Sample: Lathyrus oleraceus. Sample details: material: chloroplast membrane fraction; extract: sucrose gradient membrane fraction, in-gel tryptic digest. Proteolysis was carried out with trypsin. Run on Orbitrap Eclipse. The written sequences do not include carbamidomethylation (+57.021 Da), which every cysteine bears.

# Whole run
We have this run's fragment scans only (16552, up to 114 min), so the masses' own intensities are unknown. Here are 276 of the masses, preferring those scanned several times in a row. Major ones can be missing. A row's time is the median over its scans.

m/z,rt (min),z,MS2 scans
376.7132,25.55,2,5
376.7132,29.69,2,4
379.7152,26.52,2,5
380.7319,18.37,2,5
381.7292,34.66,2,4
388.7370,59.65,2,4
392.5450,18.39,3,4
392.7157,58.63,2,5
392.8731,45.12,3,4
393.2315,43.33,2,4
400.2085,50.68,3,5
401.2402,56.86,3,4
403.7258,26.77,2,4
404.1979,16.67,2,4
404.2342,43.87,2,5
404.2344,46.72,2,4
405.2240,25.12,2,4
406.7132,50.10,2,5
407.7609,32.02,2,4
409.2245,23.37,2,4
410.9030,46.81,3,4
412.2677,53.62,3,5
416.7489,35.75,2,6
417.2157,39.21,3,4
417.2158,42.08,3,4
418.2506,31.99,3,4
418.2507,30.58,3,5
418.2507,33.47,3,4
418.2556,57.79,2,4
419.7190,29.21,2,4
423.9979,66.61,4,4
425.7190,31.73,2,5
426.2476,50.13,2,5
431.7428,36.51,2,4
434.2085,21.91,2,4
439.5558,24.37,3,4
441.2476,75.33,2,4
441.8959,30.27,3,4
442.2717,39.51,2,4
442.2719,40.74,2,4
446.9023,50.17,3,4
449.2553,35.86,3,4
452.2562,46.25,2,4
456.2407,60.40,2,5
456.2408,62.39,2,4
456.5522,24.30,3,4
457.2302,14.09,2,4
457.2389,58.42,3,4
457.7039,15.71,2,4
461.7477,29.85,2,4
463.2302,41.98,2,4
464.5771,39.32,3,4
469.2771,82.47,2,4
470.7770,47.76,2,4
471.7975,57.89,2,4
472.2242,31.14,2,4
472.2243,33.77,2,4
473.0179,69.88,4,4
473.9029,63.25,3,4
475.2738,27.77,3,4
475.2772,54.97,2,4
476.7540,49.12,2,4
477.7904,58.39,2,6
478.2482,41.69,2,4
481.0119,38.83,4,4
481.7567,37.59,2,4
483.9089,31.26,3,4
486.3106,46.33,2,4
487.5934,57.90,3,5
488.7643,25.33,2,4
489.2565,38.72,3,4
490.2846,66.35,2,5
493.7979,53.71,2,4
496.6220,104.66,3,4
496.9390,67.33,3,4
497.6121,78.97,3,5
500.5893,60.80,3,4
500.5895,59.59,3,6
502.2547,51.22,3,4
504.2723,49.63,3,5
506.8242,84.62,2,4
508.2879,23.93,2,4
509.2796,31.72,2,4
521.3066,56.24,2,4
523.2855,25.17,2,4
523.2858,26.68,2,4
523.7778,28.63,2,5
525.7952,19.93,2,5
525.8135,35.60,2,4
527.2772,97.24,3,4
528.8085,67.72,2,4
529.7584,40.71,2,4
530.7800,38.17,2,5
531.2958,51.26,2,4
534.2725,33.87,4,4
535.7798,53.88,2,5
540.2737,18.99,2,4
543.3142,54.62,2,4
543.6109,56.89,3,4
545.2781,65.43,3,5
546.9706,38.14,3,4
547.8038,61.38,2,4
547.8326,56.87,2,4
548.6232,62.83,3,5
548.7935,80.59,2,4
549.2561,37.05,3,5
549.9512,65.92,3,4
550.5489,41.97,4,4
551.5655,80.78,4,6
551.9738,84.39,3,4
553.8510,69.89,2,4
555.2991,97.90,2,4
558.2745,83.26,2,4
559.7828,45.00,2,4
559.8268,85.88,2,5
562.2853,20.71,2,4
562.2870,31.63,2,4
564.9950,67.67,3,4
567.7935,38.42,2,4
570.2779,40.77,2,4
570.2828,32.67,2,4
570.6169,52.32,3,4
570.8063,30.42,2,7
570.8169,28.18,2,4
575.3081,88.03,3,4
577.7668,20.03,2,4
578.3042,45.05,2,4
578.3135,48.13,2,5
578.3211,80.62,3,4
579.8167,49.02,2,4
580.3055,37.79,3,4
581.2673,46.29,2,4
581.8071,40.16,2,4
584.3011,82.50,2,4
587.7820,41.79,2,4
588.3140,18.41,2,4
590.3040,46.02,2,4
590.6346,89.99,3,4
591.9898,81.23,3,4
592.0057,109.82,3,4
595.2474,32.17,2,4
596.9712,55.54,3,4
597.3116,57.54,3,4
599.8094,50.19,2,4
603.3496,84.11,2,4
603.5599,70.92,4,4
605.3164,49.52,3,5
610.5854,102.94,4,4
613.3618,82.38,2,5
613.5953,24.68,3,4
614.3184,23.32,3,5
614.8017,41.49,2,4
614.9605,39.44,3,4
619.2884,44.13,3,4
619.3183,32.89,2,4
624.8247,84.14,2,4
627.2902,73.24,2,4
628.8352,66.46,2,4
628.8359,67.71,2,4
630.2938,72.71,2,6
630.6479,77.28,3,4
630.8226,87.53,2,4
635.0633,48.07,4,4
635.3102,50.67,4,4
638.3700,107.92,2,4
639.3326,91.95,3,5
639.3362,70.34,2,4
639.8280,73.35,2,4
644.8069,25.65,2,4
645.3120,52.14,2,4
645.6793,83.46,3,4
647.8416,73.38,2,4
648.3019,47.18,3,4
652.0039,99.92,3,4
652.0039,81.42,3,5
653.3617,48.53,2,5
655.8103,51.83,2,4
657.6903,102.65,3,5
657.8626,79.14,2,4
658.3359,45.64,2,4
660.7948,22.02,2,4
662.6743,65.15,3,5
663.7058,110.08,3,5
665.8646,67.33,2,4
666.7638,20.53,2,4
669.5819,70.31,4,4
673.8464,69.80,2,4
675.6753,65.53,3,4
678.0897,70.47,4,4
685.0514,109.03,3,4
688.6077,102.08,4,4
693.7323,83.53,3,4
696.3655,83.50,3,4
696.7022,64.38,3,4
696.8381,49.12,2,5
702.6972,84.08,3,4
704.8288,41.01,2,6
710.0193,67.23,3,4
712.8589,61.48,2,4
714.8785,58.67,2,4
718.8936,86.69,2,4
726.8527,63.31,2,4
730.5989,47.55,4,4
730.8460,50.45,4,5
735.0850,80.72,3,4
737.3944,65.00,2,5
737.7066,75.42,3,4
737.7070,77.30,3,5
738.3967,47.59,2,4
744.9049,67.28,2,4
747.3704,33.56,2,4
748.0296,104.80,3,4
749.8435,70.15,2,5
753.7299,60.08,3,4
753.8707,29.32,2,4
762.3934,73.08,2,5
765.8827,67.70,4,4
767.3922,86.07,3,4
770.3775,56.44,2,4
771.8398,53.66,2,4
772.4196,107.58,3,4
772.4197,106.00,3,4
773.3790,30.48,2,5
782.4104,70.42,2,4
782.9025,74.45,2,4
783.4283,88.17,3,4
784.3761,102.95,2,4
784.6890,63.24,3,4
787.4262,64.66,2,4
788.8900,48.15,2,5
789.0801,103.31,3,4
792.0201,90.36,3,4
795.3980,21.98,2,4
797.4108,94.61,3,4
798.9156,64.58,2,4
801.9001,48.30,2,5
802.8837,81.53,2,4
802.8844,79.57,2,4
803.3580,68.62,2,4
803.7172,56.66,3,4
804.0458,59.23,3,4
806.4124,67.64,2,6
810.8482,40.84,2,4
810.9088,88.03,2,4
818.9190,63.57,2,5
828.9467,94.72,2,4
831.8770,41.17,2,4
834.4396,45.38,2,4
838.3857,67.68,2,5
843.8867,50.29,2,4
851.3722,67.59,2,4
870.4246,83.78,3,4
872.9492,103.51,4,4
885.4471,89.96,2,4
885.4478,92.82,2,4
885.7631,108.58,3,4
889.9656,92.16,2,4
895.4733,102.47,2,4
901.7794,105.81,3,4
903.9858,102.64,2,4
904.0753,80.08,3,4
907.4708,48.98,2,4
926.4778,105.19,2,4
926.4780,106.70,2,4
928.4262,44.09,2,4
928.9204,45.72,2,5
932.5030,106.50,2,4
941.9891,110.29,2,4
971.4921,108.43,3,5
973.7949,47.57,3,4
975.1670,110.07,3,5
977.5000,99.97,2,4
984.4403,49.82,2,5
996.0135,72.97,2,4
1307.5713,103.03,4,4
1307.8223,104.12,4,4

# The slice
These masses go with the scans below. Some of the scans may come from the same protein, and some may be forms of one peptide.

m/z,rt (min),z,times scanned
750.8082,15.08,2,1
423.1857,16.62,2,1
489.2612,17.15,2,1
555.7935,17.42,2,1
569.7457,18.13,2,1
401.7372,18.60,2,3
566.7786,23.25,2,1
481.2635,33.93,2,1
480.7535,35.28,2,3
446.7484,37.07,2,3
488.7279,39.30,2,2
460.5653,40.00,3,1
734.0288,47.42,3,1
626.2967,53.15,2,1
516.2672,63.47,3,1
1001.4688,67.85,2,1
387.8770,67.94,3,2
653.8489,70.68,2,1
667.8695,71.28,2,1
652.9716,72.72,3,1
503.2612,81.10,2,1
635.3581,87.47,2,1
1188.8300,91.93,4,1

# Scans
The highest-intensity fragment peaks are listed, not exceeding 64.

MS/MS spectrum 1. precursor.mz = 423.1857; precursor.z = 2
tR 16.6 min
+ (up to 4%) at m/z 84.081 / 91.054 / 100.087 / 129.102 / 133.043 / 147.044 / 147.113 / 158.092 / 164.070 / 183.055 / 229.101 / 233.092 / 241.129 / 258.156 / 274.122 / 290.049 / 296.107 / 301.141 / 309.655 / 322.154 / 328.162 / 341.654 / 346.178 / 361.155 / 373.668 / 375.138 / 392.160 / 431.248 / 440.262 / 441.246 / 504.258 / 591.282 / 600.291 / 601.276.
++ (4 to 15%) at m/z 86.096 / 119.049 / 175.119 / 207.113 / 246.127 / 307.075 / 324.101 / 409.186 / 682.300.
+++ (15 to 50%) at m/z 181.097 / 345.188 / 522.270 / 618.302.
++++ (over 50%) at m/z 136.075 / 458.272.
Interpretation: no reliable match

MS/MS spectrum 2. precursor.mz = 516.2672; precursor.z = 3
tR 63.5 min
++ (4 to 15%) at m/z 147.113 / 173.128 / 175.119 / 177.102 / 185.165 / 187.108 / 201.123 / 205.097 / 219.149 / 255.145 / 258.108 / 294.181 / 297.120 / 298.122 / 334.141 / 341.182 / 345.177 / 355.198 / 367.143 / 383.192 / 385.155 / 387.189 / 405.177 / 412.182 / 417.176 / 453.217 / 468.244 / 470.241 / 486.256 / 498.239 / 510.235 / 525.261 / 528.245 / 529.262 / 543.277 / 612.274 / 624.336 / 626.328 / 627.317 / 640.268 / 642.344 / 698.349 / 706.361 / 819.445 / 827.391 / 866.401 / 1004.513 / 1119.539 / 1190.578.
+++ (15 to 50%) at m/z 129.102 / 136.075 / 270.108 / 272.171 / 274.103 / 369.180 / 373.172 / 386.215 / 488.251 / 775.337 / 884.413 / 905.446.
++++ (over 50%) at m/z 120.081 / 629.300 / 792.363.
Interpretation: GVISADVIYNENPR [confident, 99%]
What each peak is: 129.102 a2, 136.075 imm. Y, 173.128 internal IS-CO, 175.119 y1, 201.123 internal IS, 255.145 y2-NH3, 272.171 y2, 274.103 internal SAD, 373.172 internal SADV, 386.215 y3, 387.189 internal ISAD, 525.261 b6-H2O, 543.277 b6, 612.274 y5-NH3, 624.336 b7-H2O, 629.300 y5, 642.344 b7, 775.337 y6-NH3, 792.363 y6, 905.446 y7, 1004.513 y8, 1119.539 y9, 1190.578 y10

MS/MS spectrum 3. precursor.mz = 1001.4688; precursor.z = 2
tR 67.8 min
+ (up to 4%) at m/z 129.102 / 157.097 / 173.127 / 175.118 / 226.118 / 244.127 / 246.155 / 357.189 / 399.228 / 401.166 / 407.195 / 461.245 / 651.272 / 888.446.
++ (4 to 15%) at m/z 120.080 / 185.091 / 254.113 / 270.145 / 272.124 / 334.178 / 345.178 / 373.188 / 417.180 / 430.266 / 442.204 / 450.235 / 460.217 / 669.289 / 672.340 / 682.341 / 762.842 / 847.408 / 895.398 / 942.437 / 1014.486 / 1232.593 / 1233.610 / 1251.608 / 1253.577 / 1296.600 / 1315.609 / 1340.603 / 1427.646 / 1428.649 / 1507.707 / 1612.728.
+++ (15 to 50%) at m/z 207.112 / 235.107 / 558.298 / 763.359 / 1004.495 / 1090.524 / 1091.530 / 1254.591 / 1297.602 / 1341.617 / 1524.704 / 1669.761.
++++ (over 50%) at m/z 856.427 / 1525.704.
Interpretation: SFVGSPSSYSFPSNPSQAR [confident, 99%]
What each peak is: 120.080 imm. F, 129.102 internal VG-CO, 157.097 internal VG, 175.118 y1, 185.091 internal SP, 207.112 a2, 226.118 internal VGS-H2O, 235.107 b2, 244.127 internal VGS, 246.155 y2, 254.113 internal SPS-H2O, 272.124 internal SPS, 334.178 b3, 357.189 y3-NH3, 373.188 b4-H2O, 460.217 b5-H2O, 461.245 y4, 558.298 y5, 669.289 internal PSSYSF, 672.340 y6, 856.427 y8, 1090.524 y10, 1091.530 y10 isotope, 1253.577 y11, 1254.591 y11 isotope, 1427.646 y13, 1524.704 y14

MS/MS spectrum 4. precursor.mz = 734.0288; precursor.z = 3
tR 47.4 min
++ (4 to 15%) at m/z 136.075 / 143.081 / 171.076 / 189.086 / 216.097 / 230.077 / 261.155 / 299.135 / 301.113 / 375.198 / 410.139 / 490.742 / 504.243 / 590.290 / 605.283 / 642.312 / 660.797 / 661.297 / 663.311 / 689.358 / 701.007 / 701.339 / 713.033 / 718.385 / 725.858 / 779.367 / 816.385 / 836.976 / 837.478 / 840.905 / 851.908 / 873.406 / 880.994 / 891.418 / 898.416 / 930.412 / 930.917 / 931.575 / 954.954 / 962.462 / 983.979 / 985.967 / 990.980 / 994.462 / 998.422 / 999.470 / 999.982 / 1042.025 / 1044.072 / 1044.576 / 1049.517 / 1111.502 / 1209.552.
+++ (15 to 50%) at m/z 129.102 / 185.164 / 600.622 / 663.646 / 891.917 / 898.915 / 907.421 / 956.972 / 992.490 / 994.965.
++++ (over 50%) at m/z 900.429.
Interpretation: VIKDFM(+15.99)IQGGDFDKGNGTGGK [fairly confident, 90%]
What each peak is: 129.102 y1-H2O, 185.164 a2, 261.155 y3, 490.742 y10++, 590.290 y7, 605.283 y13++, 660.797 y14-NH3++, 661.297 y14-NH3++ isotope, 663.311 y19+++, 663.646 y19+++ isotope, 701.007 y20+++, 701.339 y20+++ isotope, 718.385 y8, 725.858 y15++, 816.385 y9-NH3, 891.418 b16++, 898.416 y18-CH4SO++, 898.915 y18-CH4SO++ isotope, 930.412 y18++, 930.917 y18++ isotope, 962.462 y10-H2O, 985.967 y19-NH3++, 994.462 y19++, 994.965 y19++ isotope, 1209.552 y13

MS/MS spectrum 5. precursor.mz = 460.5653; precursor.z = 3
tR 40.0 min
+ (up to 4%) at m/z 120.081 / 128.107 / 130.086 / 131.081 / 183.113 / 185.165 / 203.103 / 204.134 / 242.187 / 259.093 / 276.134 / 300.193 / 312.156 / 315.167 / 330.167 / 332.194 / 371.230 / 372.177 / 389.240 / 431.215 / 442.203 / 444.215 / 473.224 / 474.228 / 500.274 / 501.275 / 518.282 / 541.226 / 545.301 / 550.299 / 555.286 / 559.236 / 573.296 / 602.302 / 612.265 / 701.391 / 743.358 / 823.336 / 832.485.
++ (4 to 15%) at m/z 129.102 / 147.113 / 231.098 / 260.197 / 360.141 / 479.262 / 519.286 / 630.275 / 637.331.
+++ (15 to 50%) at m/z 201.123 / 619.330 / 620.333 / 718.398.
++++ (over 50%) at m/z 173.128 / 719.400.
Interpretation: KEADDALSAFQGK [confident, 99%]
What each peak is: 120.081 imm. F, 129.102 y1-H2O, 130.086 y1-NH3, 147.113 y1, 204.134 y2, 312.156 b3-NH3, 315.167 y3-NH3, 332.194 y3, 479.262 y4, 541.226 b5-H2O, 550.299 y5, 559.236 b5, 612.265 b6-H2O, 630.275 b6, 637.331 y6, 743.358 b7
Likely also present: SLVTEEIK (2+), giving 201.123 b2, 260.197 y2, 300.193 b3, 389.240 y3, 518.282 y4, 619.330 y5, 718.398 y6

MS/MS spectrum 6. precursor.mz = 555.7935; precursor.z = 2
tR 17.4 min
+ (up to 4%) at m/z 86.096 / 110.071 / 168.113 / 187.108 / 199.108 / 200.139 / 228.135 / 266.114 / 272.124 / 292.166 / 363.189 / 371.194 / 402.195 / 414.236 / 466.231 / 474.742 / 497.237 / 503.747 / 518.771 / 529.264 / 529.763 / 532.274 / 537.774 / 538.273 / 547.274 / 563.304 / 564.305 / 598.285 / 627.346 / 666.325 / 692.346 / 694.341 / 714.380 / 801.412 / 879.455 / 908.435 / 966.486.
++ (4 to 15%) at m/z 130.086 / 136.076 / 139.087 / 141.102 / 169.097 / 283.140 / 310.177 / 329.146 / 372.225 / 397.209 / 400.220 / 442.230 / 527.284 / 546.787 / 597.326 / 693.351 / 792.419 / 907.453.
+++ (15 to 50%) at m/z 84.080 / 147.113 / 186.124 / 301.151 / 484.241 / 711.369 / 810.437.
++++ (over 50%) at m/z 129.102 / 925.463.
Interpretation: GKDVNLSSYK [confident, 99%]
What each peak is: 84.080 imm. K-NH3, 86.096 imm. L/I, 129.102 y1-H2O, 130.086 y1-NH3, 136.076 imm. Y, 147.113 y1, 168.113 b2-H2O, 169.097 b2-NH3, 186.124 b2, 200.139 internal NL-CO, 228.135 internal NL, 283.140 b3-H2O, 292.166 y2-H2O, 301.151 b3, 310.177 y2, 329.146 internal DVN, 372.225 a4, 397.209 y3, 400.220 b4, 414.236 internal VNLS, 442.230 internal DVNL, 466.231 y4-H2O, 484.241 y4, 497.237 b5-NH3, 518.771 y9-NH3++, 527.284 y9++, 546.787 prec-H2O++, 597.326 y5, 627.346 b6, 694.341 y6-NH3, 711.369 y6, 714.380 b7, 792.419 y7-H2O, 801.412 b8, 810.437 y7, 907.453 y8-H2O, 908.435 y8-NH3, 925.463 y8

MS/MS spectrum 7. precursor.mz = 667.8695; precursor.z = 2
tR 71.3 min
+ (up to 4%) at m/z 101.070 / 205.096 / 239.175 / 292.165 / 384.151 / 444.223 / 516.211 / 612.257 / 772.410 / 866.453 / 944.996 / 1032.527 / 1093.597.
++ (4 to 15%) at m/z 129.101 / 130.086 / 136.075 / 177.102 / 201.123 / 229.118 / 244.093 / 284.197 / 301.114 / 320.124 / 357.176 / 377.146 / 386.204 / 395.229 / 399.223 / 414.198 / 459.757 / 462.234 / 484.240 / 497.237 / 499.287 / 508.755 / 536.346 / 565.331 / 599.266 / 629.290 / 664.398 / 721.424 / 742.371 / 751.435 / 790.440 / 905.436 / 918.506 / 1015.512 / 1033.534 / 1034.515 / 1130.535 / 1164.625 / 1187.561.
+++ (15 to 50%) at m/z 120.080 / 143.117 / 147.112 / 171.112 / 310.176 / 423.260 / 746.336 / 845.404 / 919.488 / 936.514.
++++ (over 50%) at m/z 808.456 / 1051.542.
Interpretation: GLIDQGSQILYK [confident, 99%]
What each peak is: 101.070 imm. Q, 129.101 y1-H2O, 130.086 y1-NH3, 136.075 imm. Y, 143.117 a2, 147.112 y1, 171.112 b2, 201.123 internal ID-CO, 229.118 internal ID, 244.093 internal DQ, 284.197 b3, 292.165 y2-H2O, 301.114 internal DQG, 310.176 y2, 357.176 internal IDQ, 386.204 internal GSQI, 399.223 b4, 414.198 internal IDQG, 423.260 y3, 459.757 y8-H2O++, 536.346 y4, 664.398 y5, 751.435 y6, 790.440 y7-H2O, 808.456 y7, 918.506 y8-H2O, 919.488 y8-NH3, 936.514 y8, 1033.534 y9-H2O, 1034.515 y9-NH3, 1051.542 y9, 1164.625 y10
Likely also present: FGDGIVFDSSYK (2+), giving 205.096 b2, 320.124 b3, 377.146 b4, 484.240 y4, 599.266 y5, 746.336 y6, 845.404 y7, 1015.512 y9, 1130.535 y10, 1187.561 y11

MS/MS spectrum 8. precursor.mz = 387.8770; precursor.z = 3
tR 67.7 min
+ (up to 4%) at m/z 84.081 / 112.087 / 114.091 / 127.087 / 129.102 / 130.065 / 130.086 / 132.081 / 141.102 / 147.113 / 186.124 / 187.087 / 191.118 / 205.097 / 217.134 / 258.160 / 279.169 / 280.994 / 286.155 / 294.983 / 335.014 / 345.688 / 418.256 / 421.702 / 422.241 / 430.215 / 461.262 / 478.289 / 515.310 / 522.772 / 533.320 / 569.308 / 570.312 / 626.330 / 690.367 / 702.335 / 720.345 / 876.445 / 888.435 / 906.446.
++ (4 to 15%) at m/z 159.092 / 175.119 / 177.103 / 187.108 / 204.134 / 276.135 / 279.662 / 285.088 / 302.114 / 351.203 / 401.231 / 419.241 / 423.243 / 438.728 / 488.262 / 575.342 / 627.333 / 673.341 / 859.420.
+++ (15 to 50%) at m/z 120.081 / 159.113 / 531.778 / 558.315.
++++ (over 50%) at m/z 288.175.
Interpretation: VSVWDPFRR [confident, 99%]
What each peak is: 112.087 imm. R-NH3, 120.081 imm. F, 159.092 imm. W, 159.113 a2, 175.119 y1, 187.108 b2, 258.160 internal VW-CO, 279.662 y4-NH3++, 286.155 internal VW, 288.175 y4++, 302.114 internal WD, 345.688 y5++, 401.231 internal PFR, 430.215 y6-NH3++, 438.728 y6++, 461.262 y3-NH3, 478.289 y3, 488.262 y7++, 522.772 y8-H2O++, 531.778 y8++, 558.315 y4-NH3, 575.342 y4, 673.341 y5-NH3, 690.367 y5, 859.420 y6-NH3, 876.445 y6

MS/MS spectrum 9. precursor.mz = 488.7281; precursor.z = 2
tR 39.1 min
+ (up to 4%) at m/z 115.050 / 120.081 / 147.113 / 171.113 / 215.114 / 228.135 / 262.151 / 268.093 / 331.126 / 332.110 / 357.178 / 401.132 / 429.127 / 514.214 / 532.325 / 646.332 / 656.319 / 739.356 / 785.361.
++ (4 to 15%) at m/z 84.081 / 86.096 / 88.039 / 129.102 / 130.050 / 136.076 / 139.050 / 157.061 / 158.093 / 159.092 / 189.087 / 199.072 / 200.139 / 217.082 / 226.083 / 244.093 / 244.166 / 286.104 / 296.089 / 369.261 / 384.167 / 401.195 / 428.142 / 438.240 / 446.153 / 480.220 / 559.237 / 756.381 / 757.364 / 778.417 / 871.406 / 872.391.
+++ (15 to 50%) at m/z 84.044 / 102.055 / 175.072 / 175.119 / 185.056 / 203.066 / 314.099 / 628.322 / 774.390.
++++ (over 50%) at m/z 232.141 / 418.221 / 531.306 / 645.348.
Interpretation: DSENLWGR [confident, 99%]
What each peak is: 84.044 imm. E-H2O, 86.096 imm. L/I, 88.039 a1, 102.055 imm. E, 158.093 y1-NH3, 159.092 imm. W, 175.072 a2, 175.119 y1, 185.056 b2-H2O, 189.087 internal SE-CO, 199.072 internal SE-H2O, 200.139 internal NL-CO, 203.066 b2, 215.114 y2-NH3, 217.082 internal SE, 226.083 internal EN-H2O, 228.135 internal NL, 232.141 y2, 244.093 internal EN, 314.099 b3-H2O, 331.126 internal SEN, 332.110 b3, 357.178 internal ENL, 401.195 y3-NH3, 418.221 y3, 428.142 b4-H2O, 429.127 b4-NH3, 446.153 b4, 480.220 prec-NH3++, 531.306 y4, 559.237 b5, 628.322 y5-NH3, 645.348 y5, 756.381 y6-H2O, 757.364 y6-NH3, 774.390 y6

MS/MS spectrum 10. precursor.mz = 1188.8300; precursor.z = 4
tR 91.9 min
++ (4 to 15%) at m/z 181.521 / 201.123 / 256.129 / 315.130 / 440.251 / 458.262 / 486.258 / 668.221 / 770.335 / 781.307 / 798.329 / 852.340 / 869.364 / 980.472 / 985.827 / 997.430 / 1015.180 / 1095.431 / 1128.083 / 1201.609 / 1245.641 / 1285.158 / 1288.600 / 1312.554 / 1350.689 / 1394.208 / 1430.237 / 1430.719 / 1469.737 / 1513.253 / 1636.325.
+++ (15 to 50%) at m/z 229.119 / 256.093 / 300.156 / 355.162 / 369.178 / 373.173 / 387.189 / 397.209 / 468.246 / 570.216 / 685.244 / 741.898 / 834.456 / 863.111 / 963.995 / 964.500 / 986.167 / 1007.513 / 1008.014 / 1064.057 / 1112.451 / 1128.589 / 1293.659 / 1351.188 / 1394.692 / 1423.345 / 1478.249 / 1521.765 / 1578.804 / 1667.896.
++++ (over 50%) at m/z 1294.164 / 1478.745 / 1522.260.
Interpretation: none found

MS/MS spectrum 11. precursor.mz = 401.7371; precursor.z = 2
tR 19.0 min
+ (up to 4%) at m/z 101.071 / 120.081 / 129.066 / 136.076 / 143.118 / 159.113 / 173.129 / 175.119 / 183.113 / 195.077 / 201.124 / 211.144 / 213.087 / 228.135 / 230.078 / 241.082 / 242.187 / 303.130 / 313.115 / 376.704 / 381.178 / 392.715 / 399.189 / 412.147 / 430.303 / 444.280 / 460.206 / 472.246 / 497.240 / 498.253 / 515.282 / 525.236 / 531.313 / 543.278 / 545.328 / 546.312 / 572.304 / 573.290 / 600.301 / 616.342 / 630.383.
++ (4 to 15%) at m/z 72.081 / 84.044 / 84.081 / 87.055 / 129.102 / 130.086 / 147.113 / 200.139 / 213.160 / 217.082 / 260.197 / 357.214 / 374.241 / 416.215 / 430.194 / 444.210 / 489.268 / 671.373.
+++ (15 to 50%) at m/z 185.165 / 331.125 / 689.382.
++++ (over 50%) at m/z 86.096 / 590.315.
Interpretation: IVTDNIK [fairly confident, 90%]; KEVDALK [doubtful, 5%]
The fragments do not clearly separate these candidates.
What each peak is (first sequence): 72.081 imm. V, 84.081 imm. K-NH3, 86.096 imm. L/I, 87.055 imm. N, 129.102 y1-H2O, 130.086 y1-NH3, 147.113 y1, 173.129 internal VT-CO, 183.113 internal VT-H2O, 185.165 a2, 200.139 internal NI-CO, 201.124 internal VT, 213.160 b2, 217.082 internal TD, 228.135 internal NI, 230.078 internal DN, 242.187 y2-H2O, 260.197 y2, 313.115 internal TDN-H2O, 331.125 internal TDN, 357.214 y3-NH3, 374.241 y3, 430.194 internal VTDN, 444.210 internal TDNI, 489.268 y4, 515.282 a5, 543.278 b5, 572.304 y5-H2O, 573.290 y5-NH3, 590.315 y5, 671.373 y6-H2O, 689.382 y6

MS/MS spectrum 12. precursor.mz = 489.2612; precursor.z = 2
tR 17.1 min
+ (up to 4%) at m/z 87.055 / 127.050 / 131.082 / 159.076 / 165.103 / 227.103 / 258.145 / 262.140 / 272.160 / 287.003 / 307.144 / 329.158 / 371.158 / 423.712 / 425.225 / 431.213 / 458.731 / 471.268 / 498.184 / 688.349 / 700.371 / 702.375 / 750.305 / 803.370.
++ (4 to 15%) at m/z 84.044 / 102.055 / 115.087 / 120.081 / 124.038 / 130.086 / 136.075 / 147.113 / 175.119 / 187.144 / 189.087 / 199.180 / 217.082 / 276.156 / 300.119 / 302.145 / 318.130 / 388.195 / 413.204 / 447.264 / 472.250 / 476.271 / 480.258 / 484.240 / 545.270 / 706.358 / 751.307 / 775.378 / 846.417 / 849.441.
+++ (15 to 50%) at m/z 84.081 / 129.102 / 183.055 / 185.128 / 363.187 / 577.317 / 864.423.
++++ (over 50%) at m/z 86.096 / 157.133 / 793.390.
Interpretation: LASETISEK [confident, 99%]
What each peak is: 84.044 imm. E-H2O, 84.081 imm. K-NH3, 86.096 imm. L/I, 102.055 imm. E, 129.102 y1-H2O, 130.086 y1-NH3, 131.082 internal AS-CO, 147.113 y1, 157.133 a2, 159.076 internal AS, 185.128 b2, 189.087 internal SE-CO, 217.082 internal SE, 258.145 y2-H2O, 272.160 b3, 276.156 y2, 300.119 internal SET-H2O, 318.130 internal SET, 363.187 y3, 388.195 y7-H2O++, 423.712 y8-H2O++, 431.213 internal SETI, 476.271 y4, 480.258 prec-H2O++, 484.240 b5-H2O, 577.317 y5, 688.349 y6-H2O, 702.375 b7, 706.358 y6, 775.378 y7-H2O, 793.390 y7, 846.417 y8-H2O, 864.423 y8

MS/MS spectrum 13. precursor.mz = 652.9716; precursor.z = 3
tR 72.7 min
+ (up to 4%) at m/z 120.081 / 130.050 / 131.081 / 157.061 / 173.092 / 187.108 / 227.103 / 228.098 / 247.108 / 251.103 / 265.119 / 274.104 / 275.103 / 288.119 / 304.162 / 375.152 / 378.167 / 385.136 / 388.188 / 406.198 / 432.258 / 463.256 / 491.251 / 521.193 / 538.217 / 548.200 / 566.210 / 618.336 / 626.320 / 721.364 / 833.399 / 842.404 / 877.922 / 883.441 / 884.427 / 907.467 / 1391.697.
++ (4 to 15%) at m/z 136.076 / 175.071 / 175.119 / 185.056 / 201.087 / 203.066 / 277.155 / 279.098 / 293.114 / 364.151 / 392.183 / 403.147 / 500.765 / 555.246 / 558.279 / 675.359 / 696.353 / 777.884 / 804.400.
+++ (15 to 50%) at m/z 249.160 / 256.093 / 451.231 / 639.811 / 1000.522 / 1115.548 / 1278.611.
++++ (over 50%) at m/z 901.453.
Interpretation: DSAEYIYDVPEGWKER [confident, 99%]
What each peak is: 136.076 imm. Y, 173.092 internal AE-CO, 175.071 a2, 175.119 y1, 185.056 b2-H2O, 201.087 internal AE, 203.066 b2, 227.103 internal PE, 249.160 internal YI-CO, 251.103 internal YD-CO, 256.093 b3-H2O, 265.119 internal EY-CO, 274.104 b3, 275.103 internal EY-H2O, 277.155 internal YI, 279.098 internal YD, 288.119 internal SAE, 293.114 internal EY, 304.162 y2, 364.151 internal AEY, 375.152 a4, 378.167 internal YDV, 385.136 b4-H2O, 388.188 internal EYI-H2O, 392.183 internal IYD, 403.147 b4, 406.198 internal EYI, 432.258 y3, 451.231 y7++, 491.251 internal IYDV, 500.765 y8++, 538.217 a5, 548.200 b5-H2O, 555.246 internal YIYD, 558.279 y9++, 566.210 b5, 618.336 y4, 639.811 y10++, 675.359 y5, 696.353 y11++, 777.884 y12++, 804.400 y6, 833.399 y13-H2O++, 842.404 y13++, 877.922 y14++, 883.441 y7-H2O, 884.427 y7-NH3, 901.453 y7, 1000.522 y8, 1115.548 y9, 1278.611 y10, 1391.697 y11

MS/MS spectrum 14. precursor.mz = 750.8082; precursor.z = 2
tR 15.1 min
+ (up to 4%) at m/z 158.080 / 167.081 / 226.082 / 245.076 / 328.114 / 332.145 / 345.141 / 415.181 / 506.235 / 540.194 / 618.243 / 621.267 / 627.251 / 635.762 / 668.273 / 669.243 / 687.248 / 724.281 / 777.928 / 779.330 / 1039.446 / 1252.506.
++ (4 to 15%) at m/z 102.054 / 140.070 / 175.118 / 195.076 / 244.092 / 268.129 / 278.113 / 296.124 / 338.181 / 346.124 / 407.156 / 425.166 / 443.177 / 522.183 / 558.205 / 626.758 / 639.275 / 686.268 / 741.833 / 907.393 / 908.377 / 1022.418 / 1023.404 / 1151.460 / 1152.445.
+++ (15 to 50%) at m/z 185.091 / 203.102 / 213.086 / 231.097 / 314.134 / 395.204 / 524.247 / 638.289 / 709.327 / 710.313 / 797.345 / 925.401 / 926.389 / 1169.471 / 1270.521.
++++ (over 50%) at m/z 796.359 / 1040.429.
Interpretation: ETTEN(+0.98)ESANEGYR [leaning, 80%]; ETTENESAN(+0.98)EGYR [doubtful, 15%]
Same sequence; the site is what is uncertain.
What each peak is (first sequence): 102.054 a1, 175.118 y1, 203.102 a2, 213.086 b2-H2O, 226.082 internal NE-H2O, 231.097 b2, 244.092 internal NE, 245.076 internal EN(+0.98), 314.134 b3-H2O, 328.114 internal TEN(+0.98)-H2O, 332.145 b3, 338.181 y2, 346.124 internal TEN(+0.98), 395.204 y3, 443.177 b4-H2O, 506.235 y4-H2O, 524.247 y4, 558.205 b5-H2O, 621.267 y5-NH3, 626.758 y11-H2O++, 627.251 y11-NH3++, 635.762 y11++, 638.289 y5, 687.248 b6-H2O, 709.327 y6, 779.330 y7-NH3, 796.359 y7, 907.393 y8-H2O, 908.377 y8-NH3, 925.401 y8, 1022.418 y9-H2O, 1023.404 y9-NH3, 1040.429 y9, 1151.460 y10-H2O, 1152.445 y10-NH3, 1169.471 y10, 1252.506 y11-H2O, 1270.521 y11

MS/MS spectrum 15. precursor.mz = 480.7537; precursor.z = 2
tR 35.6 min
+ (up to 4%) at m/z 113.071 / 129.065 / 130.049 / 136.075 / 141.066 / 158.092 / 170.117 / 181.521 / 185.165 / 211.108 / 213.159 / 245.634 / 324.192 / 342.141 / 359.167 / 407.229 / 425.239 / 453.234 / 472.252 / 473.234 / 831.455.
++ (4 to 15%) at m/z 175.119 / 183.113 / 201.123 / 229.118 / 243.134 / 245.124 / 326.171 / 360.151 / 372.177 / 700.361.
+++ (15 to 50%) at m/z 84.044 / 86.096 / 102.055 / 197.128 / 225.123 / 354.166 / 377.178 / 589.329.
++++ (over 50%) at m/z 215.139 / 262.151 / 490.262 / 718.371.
Interpretation: EILDISDR [leaning, 75%]; EILDIDSR [doubtful, 10%]; something else [doubtful, 15%]
The peaks leave doubt about the order of one residue pair.
What each peak is (first sequence): 84.044 imm. E-H2O, 86.096 imm. L/I, 102.055 a1, 158.092 y1-NH3, 175.119 y1, 183.113 internal IS-H2O, 201.123 internal IS, 215.139 a2, 225.123 b2-H2O, 229.118 internal LD, 243.134 b2, 245.634 y4++, 359.167 y3-H2O, 360.151 y3-NH3, 377.178 y3, 407.229 y7-H2O++, 453.234 b4-H2O, 472.252 y4-H2O, 473.234 y4-NH3, 490.262 y4, 700.361 y6-H2O, 718.371 y6, 831.455 y7

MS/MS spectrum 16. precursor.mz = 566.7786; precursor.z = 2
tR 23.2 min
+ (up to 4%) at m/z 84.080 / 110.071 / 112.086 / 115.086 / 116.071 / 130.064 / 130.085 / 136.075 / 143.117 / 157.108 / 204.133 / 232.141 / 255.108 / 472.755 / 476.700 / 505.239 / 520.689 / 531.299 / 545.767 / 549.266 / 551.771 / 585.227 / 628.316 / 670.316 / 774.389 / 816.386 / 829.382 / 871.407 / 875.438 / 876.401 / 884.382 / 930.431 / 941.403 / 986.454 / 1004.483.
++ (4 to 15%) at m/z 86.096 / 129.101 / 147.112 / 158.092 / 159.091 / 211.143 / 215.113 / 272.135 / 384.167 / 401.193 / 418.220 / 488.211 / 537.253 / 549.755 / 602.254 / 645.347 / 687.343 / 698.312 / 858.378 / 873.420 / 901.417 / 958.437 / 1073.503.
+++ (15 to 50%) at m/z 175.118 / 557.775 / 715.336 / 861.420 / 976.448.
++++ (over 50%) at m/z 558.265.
Compared with scan 9, this peptide measures about 156.10 Da heavier. The peaks in common include that scan's y1, y2, y3, y4, y5 and y6. Shifted by that mass: that scan's b3 to 488.211 (b4 here), b4 to 602.254 (b5 here), b5 to 715.336 (b6 here).
Interpretation: RDSENLWGR [confident, 99%]
What each peak is: 86.096 imm. L/I, 112.086 imm. R-NH3, 157.108 y1-H2O, 158.092 y1-NH3, 159.091 imm. W, 175.118 y1, 215.113 y2-NH3, 232.141 y2, 255.108 b2-NH3, 272.135 b2, 401.193 y3-NH3, 418.220 y3, 488.211 b4, 531.299 y4, 557.775 prec-H2O++, 558.265 prec-NH3++, 585.227 b5-NH3, 602.254 b5, 628.316 y5-NH3, 645.347 y5, 687.343 a6, 698.312 b6-NH3, 715.336 b6, 774.389 y6, 861.420 y7, 873.420 a7, 884.382 b7-NH3, 901.417 b7, 941.403 b8-NH3, 958.437 b8, 976.448 y8

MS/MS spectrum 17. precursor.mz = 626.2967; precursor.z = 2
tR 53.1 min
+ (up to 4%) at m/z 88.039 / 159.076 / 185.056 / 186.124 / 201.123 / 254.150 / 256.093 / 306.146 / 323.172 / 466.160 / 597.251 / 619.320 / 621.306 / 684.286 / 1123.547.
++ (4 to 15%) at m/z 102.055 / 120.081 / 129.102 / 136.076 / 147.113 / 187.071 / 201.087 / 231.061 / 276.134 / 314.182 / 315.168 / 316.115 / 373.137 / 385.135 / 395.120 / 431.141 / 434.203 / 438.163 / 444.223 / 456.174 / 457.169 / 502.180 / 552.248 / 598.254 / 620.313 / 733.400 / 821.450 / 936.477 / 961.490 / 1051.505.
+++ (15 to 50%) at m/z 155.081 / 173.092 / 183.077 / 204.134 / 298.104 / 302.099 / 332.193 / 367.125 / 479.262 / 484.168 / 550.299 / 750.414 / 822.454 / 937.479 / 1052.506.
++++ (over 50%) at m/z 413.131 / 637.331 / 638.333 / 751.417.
Compared with scan 5, the neutral mass is about 128.10 Da lighter. The peaks in common include scan 5's y1, y2, y3, y4, y5 and y6. Moved by the same mass: that scan's b5 to 431.141 (b4 here), b6 to 502.180 (b5 here).
Interpretation: EADDALSAFQGK [confident, 99%]
What each peak is: 88.039 imm. D, 102.055 a1, 120.081 imm. F, 129.102 y1-H2O, 147.113 y1, 159.076 internal SA, 173.092 a2, 183.077 b2-H2O, 186.124 y2-H2O, 187.071 internal AD, 201.087 b2, 201.123 internal LS, 204.134 y2, 231.061 internal DD, 276.134 internal FQ, 298.104 b3-H2O, 302.099 internal ADD, 306.146 internal SAF, 314.182 y3-H2O, 315.168 y3-NH3, 316.115 b3, 332.193 y3, 373.137 internal ADDA, 413.131 b4-H2O, 431.141 b4, 434.203 internal SAFQ, 479.262 y4, 484.168 b5-H2O, 502.180 b5, 550.299 y5, 597.251 b6-H2O, 619.320 y6-H2O, 637.331 y6, 684.286 b7-H2O, 750.414 y7, 821.450 y8, 936.477 y9, 1051.505 y10

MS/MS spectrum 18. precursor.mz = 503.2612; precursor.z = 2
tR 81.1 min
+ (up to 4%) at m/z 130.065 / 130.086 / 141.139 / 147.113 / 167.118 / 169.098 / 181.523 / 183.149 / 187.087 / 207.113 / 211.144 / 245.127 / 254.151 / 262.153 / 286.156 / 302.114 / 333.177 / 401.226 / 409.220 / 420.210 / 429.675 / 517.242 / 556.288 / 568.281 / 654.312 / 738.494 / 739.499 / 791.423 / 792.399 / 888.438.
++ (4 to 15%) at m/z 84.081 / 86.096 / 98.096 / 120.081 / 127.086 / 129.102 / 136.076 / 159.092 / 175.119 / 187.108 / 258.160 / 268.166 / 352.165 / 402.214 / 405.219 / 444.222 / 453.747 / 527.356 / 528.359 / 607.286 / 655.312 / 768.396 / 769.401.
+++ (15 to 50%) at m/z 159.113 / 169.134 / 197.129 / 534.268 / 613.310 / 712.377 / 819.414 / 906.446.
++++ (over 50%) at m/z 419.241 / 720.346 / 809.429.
Relative to scan 8, this peptide measures about 156.10 Da lighter. Shared peaks include scan 8's b2 and y1. Moved by the same mass: scan 8's y4 to 419.241 (y3 here), y5 to 534.268 (y4 here), y6 to 720.346 (y5 here).
Interpretation: VSVWDPFR [confident, 99%]
What each peak is: 120.081 imm. F, 159.092 imm. W, 159.113 a2, 169.098 b2-H2O, 175.119 y1, 187.108 b2, 245.127 internal PF, 258.160 internal VW-CO, 268.166 b3-H2O, 286.156 internal VW, 302.114 internal WD, 352.165 y5-NH3++, 402.214 y3-NH3, 419.241 y3, 517.242 y4-NH3, 534.268 y4, 720.346 y5, 819.414 y6, 888.438 y7-H2O, 906.446 y7

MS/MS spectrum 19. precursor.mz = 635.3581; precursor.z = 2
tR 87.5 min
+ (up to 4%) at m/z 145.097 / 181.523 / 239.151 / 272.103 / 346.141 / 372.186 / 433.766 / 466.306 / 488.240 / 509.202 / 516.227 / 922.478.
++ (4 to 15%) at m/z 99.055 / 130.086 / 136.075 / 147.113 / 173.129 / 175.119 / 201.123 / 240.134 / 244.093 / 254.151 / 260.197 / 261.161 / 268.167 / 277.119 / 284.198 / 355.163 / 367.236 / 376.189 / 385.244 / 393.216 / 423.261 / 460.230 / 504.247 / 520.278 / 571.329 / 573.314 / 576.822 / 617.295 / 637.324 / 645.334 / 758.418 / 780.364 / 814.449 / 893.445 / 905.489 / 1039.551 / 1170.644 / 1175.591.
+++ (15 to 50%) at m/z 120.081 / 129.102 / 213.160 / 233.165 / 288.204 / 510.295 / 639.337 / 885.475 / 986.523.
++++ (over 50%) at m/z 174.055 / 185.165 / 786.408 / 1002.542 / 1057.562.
Interpretation: VLATVFESYLK [confident, 99%]
What each peak is: 120.081 imm. F, 129.102 y1-H2O, 130.086 y1-NH3, 136.075 imm. Y, 147.113 y1, 173.129 internal TV-CO, 185.165 a2, 201.123 internal TV, 213.160 b2, 260.197 y2, 277.119 internal FE, 284.198 b3, 367.236 b4-H2O, 376.189 internal VFE, 385.244 b4, 423.261 y3, 466.306 b5-H2O, 510.295 y4, 520.278 y9-H2O++, 576.822 y10-H2O++, 639.337 y5, 786.408 y6, 885.475 y7, 986.523 y8, 1039.551 y9-H2O, 1057.562 y9, 1170.644 y10

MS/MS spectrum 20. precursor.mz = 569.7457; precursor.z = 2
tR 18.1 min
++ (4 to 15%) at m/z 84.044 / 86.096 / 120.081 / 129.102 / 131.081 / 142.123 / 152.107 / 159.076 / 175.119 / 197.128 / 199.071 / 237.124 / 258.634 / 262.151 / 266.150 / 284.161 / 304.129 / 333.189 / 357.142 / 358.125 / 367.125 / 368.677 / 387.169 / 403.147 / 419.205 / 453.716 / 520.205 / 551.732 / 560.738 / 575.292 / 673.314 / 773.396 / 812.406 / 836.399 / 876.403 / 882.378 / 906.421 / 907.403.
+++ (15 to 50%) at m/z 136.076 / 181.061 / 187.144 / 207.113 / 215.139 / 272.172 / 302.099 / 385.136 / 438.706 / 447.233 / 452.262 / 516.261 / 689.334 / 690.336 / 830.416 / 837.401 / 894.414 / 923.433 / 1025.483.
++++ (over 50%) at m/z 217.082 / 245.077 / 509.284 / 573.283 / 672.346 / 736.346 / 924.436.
Interpretation: DEGTYGPM(+15.99)PR [confident, 99%]
What each peak is: 84.044 imm. E-H2O, 131.081 internal GT-CO, 136.076 imm. Y, 159.076 internal GT, 175.119 y1, 217.082 a2, 245.077 b2, 272.172 y2, 302.099 b3, 368.677 y6++, 385.136 b4-H2O, 403.147 b4, 419.205 y3, 438.706 y8-H2O++, 452.262 y4-CH4SO, 509.284 y5-CH4SO, 516.261 y4, 560.738 prec-H2O++, 573.283 y5, 672.346 y6-CH4SO, 736.346 y6, 773.396 y7-CH4SO, 830.416 y8-CH4SO, 837.401 y7, 876.403 y8-H2O, 894.414 y8
Likely also present: LTSFNQNASR (2+), giving 215.139 b2, 262.151 y2, 333.189 y3, 447.233 y4, 575.292 y5, 689.334 y6, 836.399 y7, 923.433 y8

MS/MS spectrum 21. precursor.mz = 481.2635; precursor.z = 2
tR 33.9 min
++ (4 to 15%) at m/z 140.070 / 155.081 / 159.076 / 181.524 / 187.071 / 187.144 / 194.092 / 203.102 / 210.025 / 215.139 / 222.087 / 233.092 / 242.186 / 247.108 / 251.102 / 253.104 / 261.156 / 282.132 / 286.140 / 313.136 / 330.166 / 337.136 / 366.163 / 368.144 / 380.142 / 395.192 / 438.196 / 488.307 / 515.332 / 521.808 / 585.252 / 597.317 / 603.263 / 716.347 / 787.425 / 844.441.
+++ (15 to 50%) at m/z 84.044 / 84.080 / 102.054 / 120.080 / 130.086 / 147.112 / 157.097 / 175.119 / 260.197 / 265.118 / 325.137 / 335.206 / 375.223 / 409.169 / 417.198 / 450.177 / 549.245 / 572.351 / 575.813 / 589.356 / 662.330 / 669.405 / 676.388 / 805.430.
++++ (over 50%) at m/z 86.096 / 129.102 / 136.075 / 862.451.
Interpretation: VGESTLDIK [confident, 99%]
What each peak is: 84.044 imm. E-H2O, 84.080 imm. K-NH3, 86.096 imm. L/I, 102.054 imm. E, 129.102 a2, 130.086 y1-NH3, 147.112 y1, 157.097 b2, 159.076 internal GE-CO, 187.071 internal GE, 187.144 internal TL-CO, 215.139 internal TL, 242.186 y2-H2O, 260.197 y2, 286.140 b3, 330.166 internal TLD, 375.223 y3, 417.198 internal STLD, 488.307 y4, 589.356 y5, 676.388 y6, 787.425 y7-H2O, 805.430 y7, 844.441 y8-H2O, 862.451 y8

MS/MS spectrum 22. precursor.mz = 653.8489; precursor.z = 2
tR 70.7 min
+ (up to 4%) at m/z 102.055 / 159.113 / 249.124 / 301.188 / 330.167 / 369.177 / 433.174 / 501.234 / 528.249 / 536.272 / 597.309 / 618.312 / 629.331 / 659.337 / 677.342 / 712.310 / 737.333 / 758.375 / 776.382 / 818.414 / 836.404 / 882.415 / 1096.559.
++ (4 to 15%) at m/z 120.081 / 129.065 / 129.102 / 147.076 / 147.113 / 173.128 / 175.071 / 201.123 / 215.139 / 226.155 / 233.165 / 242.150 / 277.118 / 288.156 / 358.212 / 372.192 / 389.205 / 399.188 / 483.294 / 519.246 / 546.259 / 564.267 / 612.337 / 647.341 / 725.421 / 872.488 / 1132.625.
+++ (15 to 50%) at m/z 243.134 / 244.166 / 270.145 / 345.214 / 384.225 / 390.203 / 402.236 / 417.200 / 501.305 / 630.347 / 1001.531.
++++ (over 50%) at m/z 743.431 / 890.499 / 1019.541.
Interpretation: SSIEFIEVGTPK [confident, 99%]
What each peak is: 102.055 imm. E, 120.081 imm. F, 129.102 y1-H2O, 147.076 a2, 147.113 y1, 173.128 internal SI-CO, 175.071 b2, 201.123 internal SI, 215.139 internal IE-CO, 226.155 y2-H2O, 243.134 internal IE, 244.166 y2, 249.124 internal EF-CO, 270.145 b3-H2O, 277.118 internal EF, 288.156 b3, 330.167 internal SIE, 345.214 y3, 372.192 internal IEF-H2O, 384.225 y4-H2O, 389.205 a4, 390.203 internal IEF, 399.188 b4-H2O, 402.236 y4, 417.200 b4, 483.294 y5-H2O, 501.305 y5, 519.246 internal EFIE, 536.272 a5, 546.259 b5-H2O, 564.267 b5, 612.337 y6-H2O, 630.347 y6, 659.337 b6-H2O, 725.421 y7-H2O, 743.431 y7, 872.488 y8-H2O, 890.499 y8, 1001.531 y9-H2O, 1019.541 y9, 1132.625 y10

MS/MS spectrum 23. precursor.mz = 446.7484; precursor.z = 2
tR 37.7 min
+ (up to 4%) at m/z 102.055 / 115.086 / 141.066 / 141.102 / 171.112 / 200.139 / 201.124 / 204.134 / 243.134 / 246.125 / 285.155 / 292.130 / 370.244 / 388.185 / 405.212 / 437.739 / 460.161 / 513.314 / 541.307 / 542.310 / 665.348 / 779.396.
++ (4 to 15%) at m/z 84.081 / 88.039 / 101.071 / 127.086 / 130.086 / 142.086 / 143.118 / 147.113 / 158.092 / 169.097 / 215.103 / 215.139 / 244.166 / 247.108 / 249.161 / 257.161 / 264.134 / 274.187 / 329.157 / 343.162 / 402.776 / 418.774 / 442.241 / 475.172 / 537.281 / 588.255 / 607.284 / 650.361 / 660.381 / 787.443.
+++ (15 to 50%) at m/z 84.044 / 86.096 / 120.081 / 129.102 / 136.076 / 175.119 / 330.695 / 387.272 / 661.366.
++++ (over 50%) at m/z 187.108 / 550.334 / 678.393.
Interpretation: DVQYIVR [confident, 99%]
What each peak is: 84.044 imm. Q-NH3, 86.096 imm. L/I, 88.039 a1, 101.071 imm. Q, 136.076 imm. Y, 158.092 y1-NH3, 175.119 y1, 187.108 a2, 215.103 b2, 257.161 y2-NH3, 264.134 internal QY-CO, 274.187 y2, 292.130 internal QY, 343.162 b3, 370.244 y3-NH3, 387.272 y3, 405.212 internal QYI, 437.739 prec-H2O++, 550.334 y4, 661.366 y5-NH3, 678.393 y5

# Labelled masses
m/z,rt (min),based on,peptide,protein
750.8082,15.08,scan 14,ETTEN(+0.98)ESANEGYR (site uncertain),psbA
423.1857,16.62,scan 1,not assigned,-
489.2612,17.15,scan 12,LASETISEK,Protein translocase subunit SecA (A0A9D5AFF7)
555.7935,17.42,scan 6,GKDVNLSSYK,Glutathione peroxidase (A0A9D5B1M3)
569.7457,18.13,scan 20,DEGTYGPM(+15.99)PR,prolycopene isomerase (A0A9D4W8L5)
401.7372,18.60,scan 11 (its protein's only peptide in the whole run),IVTDNIK,Sodium/proton antiporter 1 (A0A9D5AAD9) (rests on one peptide)
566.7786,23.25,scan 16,RDSENLWGR,psbA
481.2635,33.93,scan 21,VGESTLDIK,Large ribosomal subunit protein uL4c (A0A9D4XMU7)
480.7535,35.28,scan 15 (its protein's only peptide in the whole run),EILDISDR (uncertain),"Uncharacterized protein (A0A9D4WAX5), if the peptide is right (rests on one peptide)"
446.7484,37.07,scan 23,DVQYIVR,Protein translocase subunit SecA (A0A9D5AFF7)
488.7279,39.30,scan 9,DSENLWGR,psbA
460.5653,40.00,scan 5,KEADDALSAFQGK,RRM domain-containing protein (A0A9D4WMP7)
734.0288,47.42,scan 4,VIKDFM(+15.99)IQGGDFDKGNGTGGK,Peptidyl-prolyl cis-trans isomerase (A0A9D5ABT5)
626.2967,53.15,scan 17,EADDALSAFQGK,RRM domain-containing protein (A0A9D4WMP7)
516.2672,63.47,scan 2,GVISADVIYNENPR,RRM domain-containing protein (A0A9D4WMP7)
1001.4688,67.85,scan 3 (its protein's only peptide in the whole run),SFVGSPSSYSFPSNPSQAR,PRA1 family protein (A0A9D5ALK2) (rests on one peptide)
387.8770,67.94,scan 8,VSVWDPFRR,Tyrosine/serine/threonine protein phosphatase (A0A9D4XCS0)
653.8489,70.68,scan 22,SSIEFIEVGTPK,prolycopene isomerase (A0A9D4W8L5)
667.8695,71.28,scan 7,GLIDQGSQILYK,prolycopene isomerase (A0A9D4W8L5)
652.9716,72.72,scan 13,DSAEYIYDVPEGWKER,PsbP C-terminal domain-containing protein (A0A9D5AK63)
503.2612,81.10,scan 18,VSVWDPFR,Tyrosine/serine/threonine protein phosphatase (A0A9D4XCS0)
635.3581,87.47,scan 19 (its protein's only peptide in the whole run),VLATVFESYLK,Pentatricopeptide repeat-containing protein (A0A9D5BNI2) (rests on one peptide)
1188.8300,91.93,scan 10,not assigned,-

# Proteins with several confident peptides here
- Scans 2, 5 and 17: 3 peptides of RRM domain-containing protein (KIW84_051668, A0A9D4WMP7). These scans cover residues 215-228 and 242-254 of its 297 residues.
- Scans 7, 20 and 22: 3 peptides of prolycopene isomerase (KIW84_062501, A0A9D4W8L5). These scans cover residues 347-358, 524-535 and 544-553 of its 627 residues.
- Scans 8 and 18: 2 peptides of Tyrosine/serine/threonine protein phosphatase (KIW84_041507, A0A9D4XCS0). These scans cover residues 57-65 of its 251 residues.
- Scans 9, 14 and 16: 3 peptides of Photosystem II protein D1 (psbA, P06585). These scans cover residues 8-16 and 226-238 of its 353 residues.
- Scans 12 and 23: 2 peptides of Protein translocase subunit SecA (KIW84_052581, A0A9D5AFF7). These scans cover residues 414-420 and 637-645 of its 1099 residues.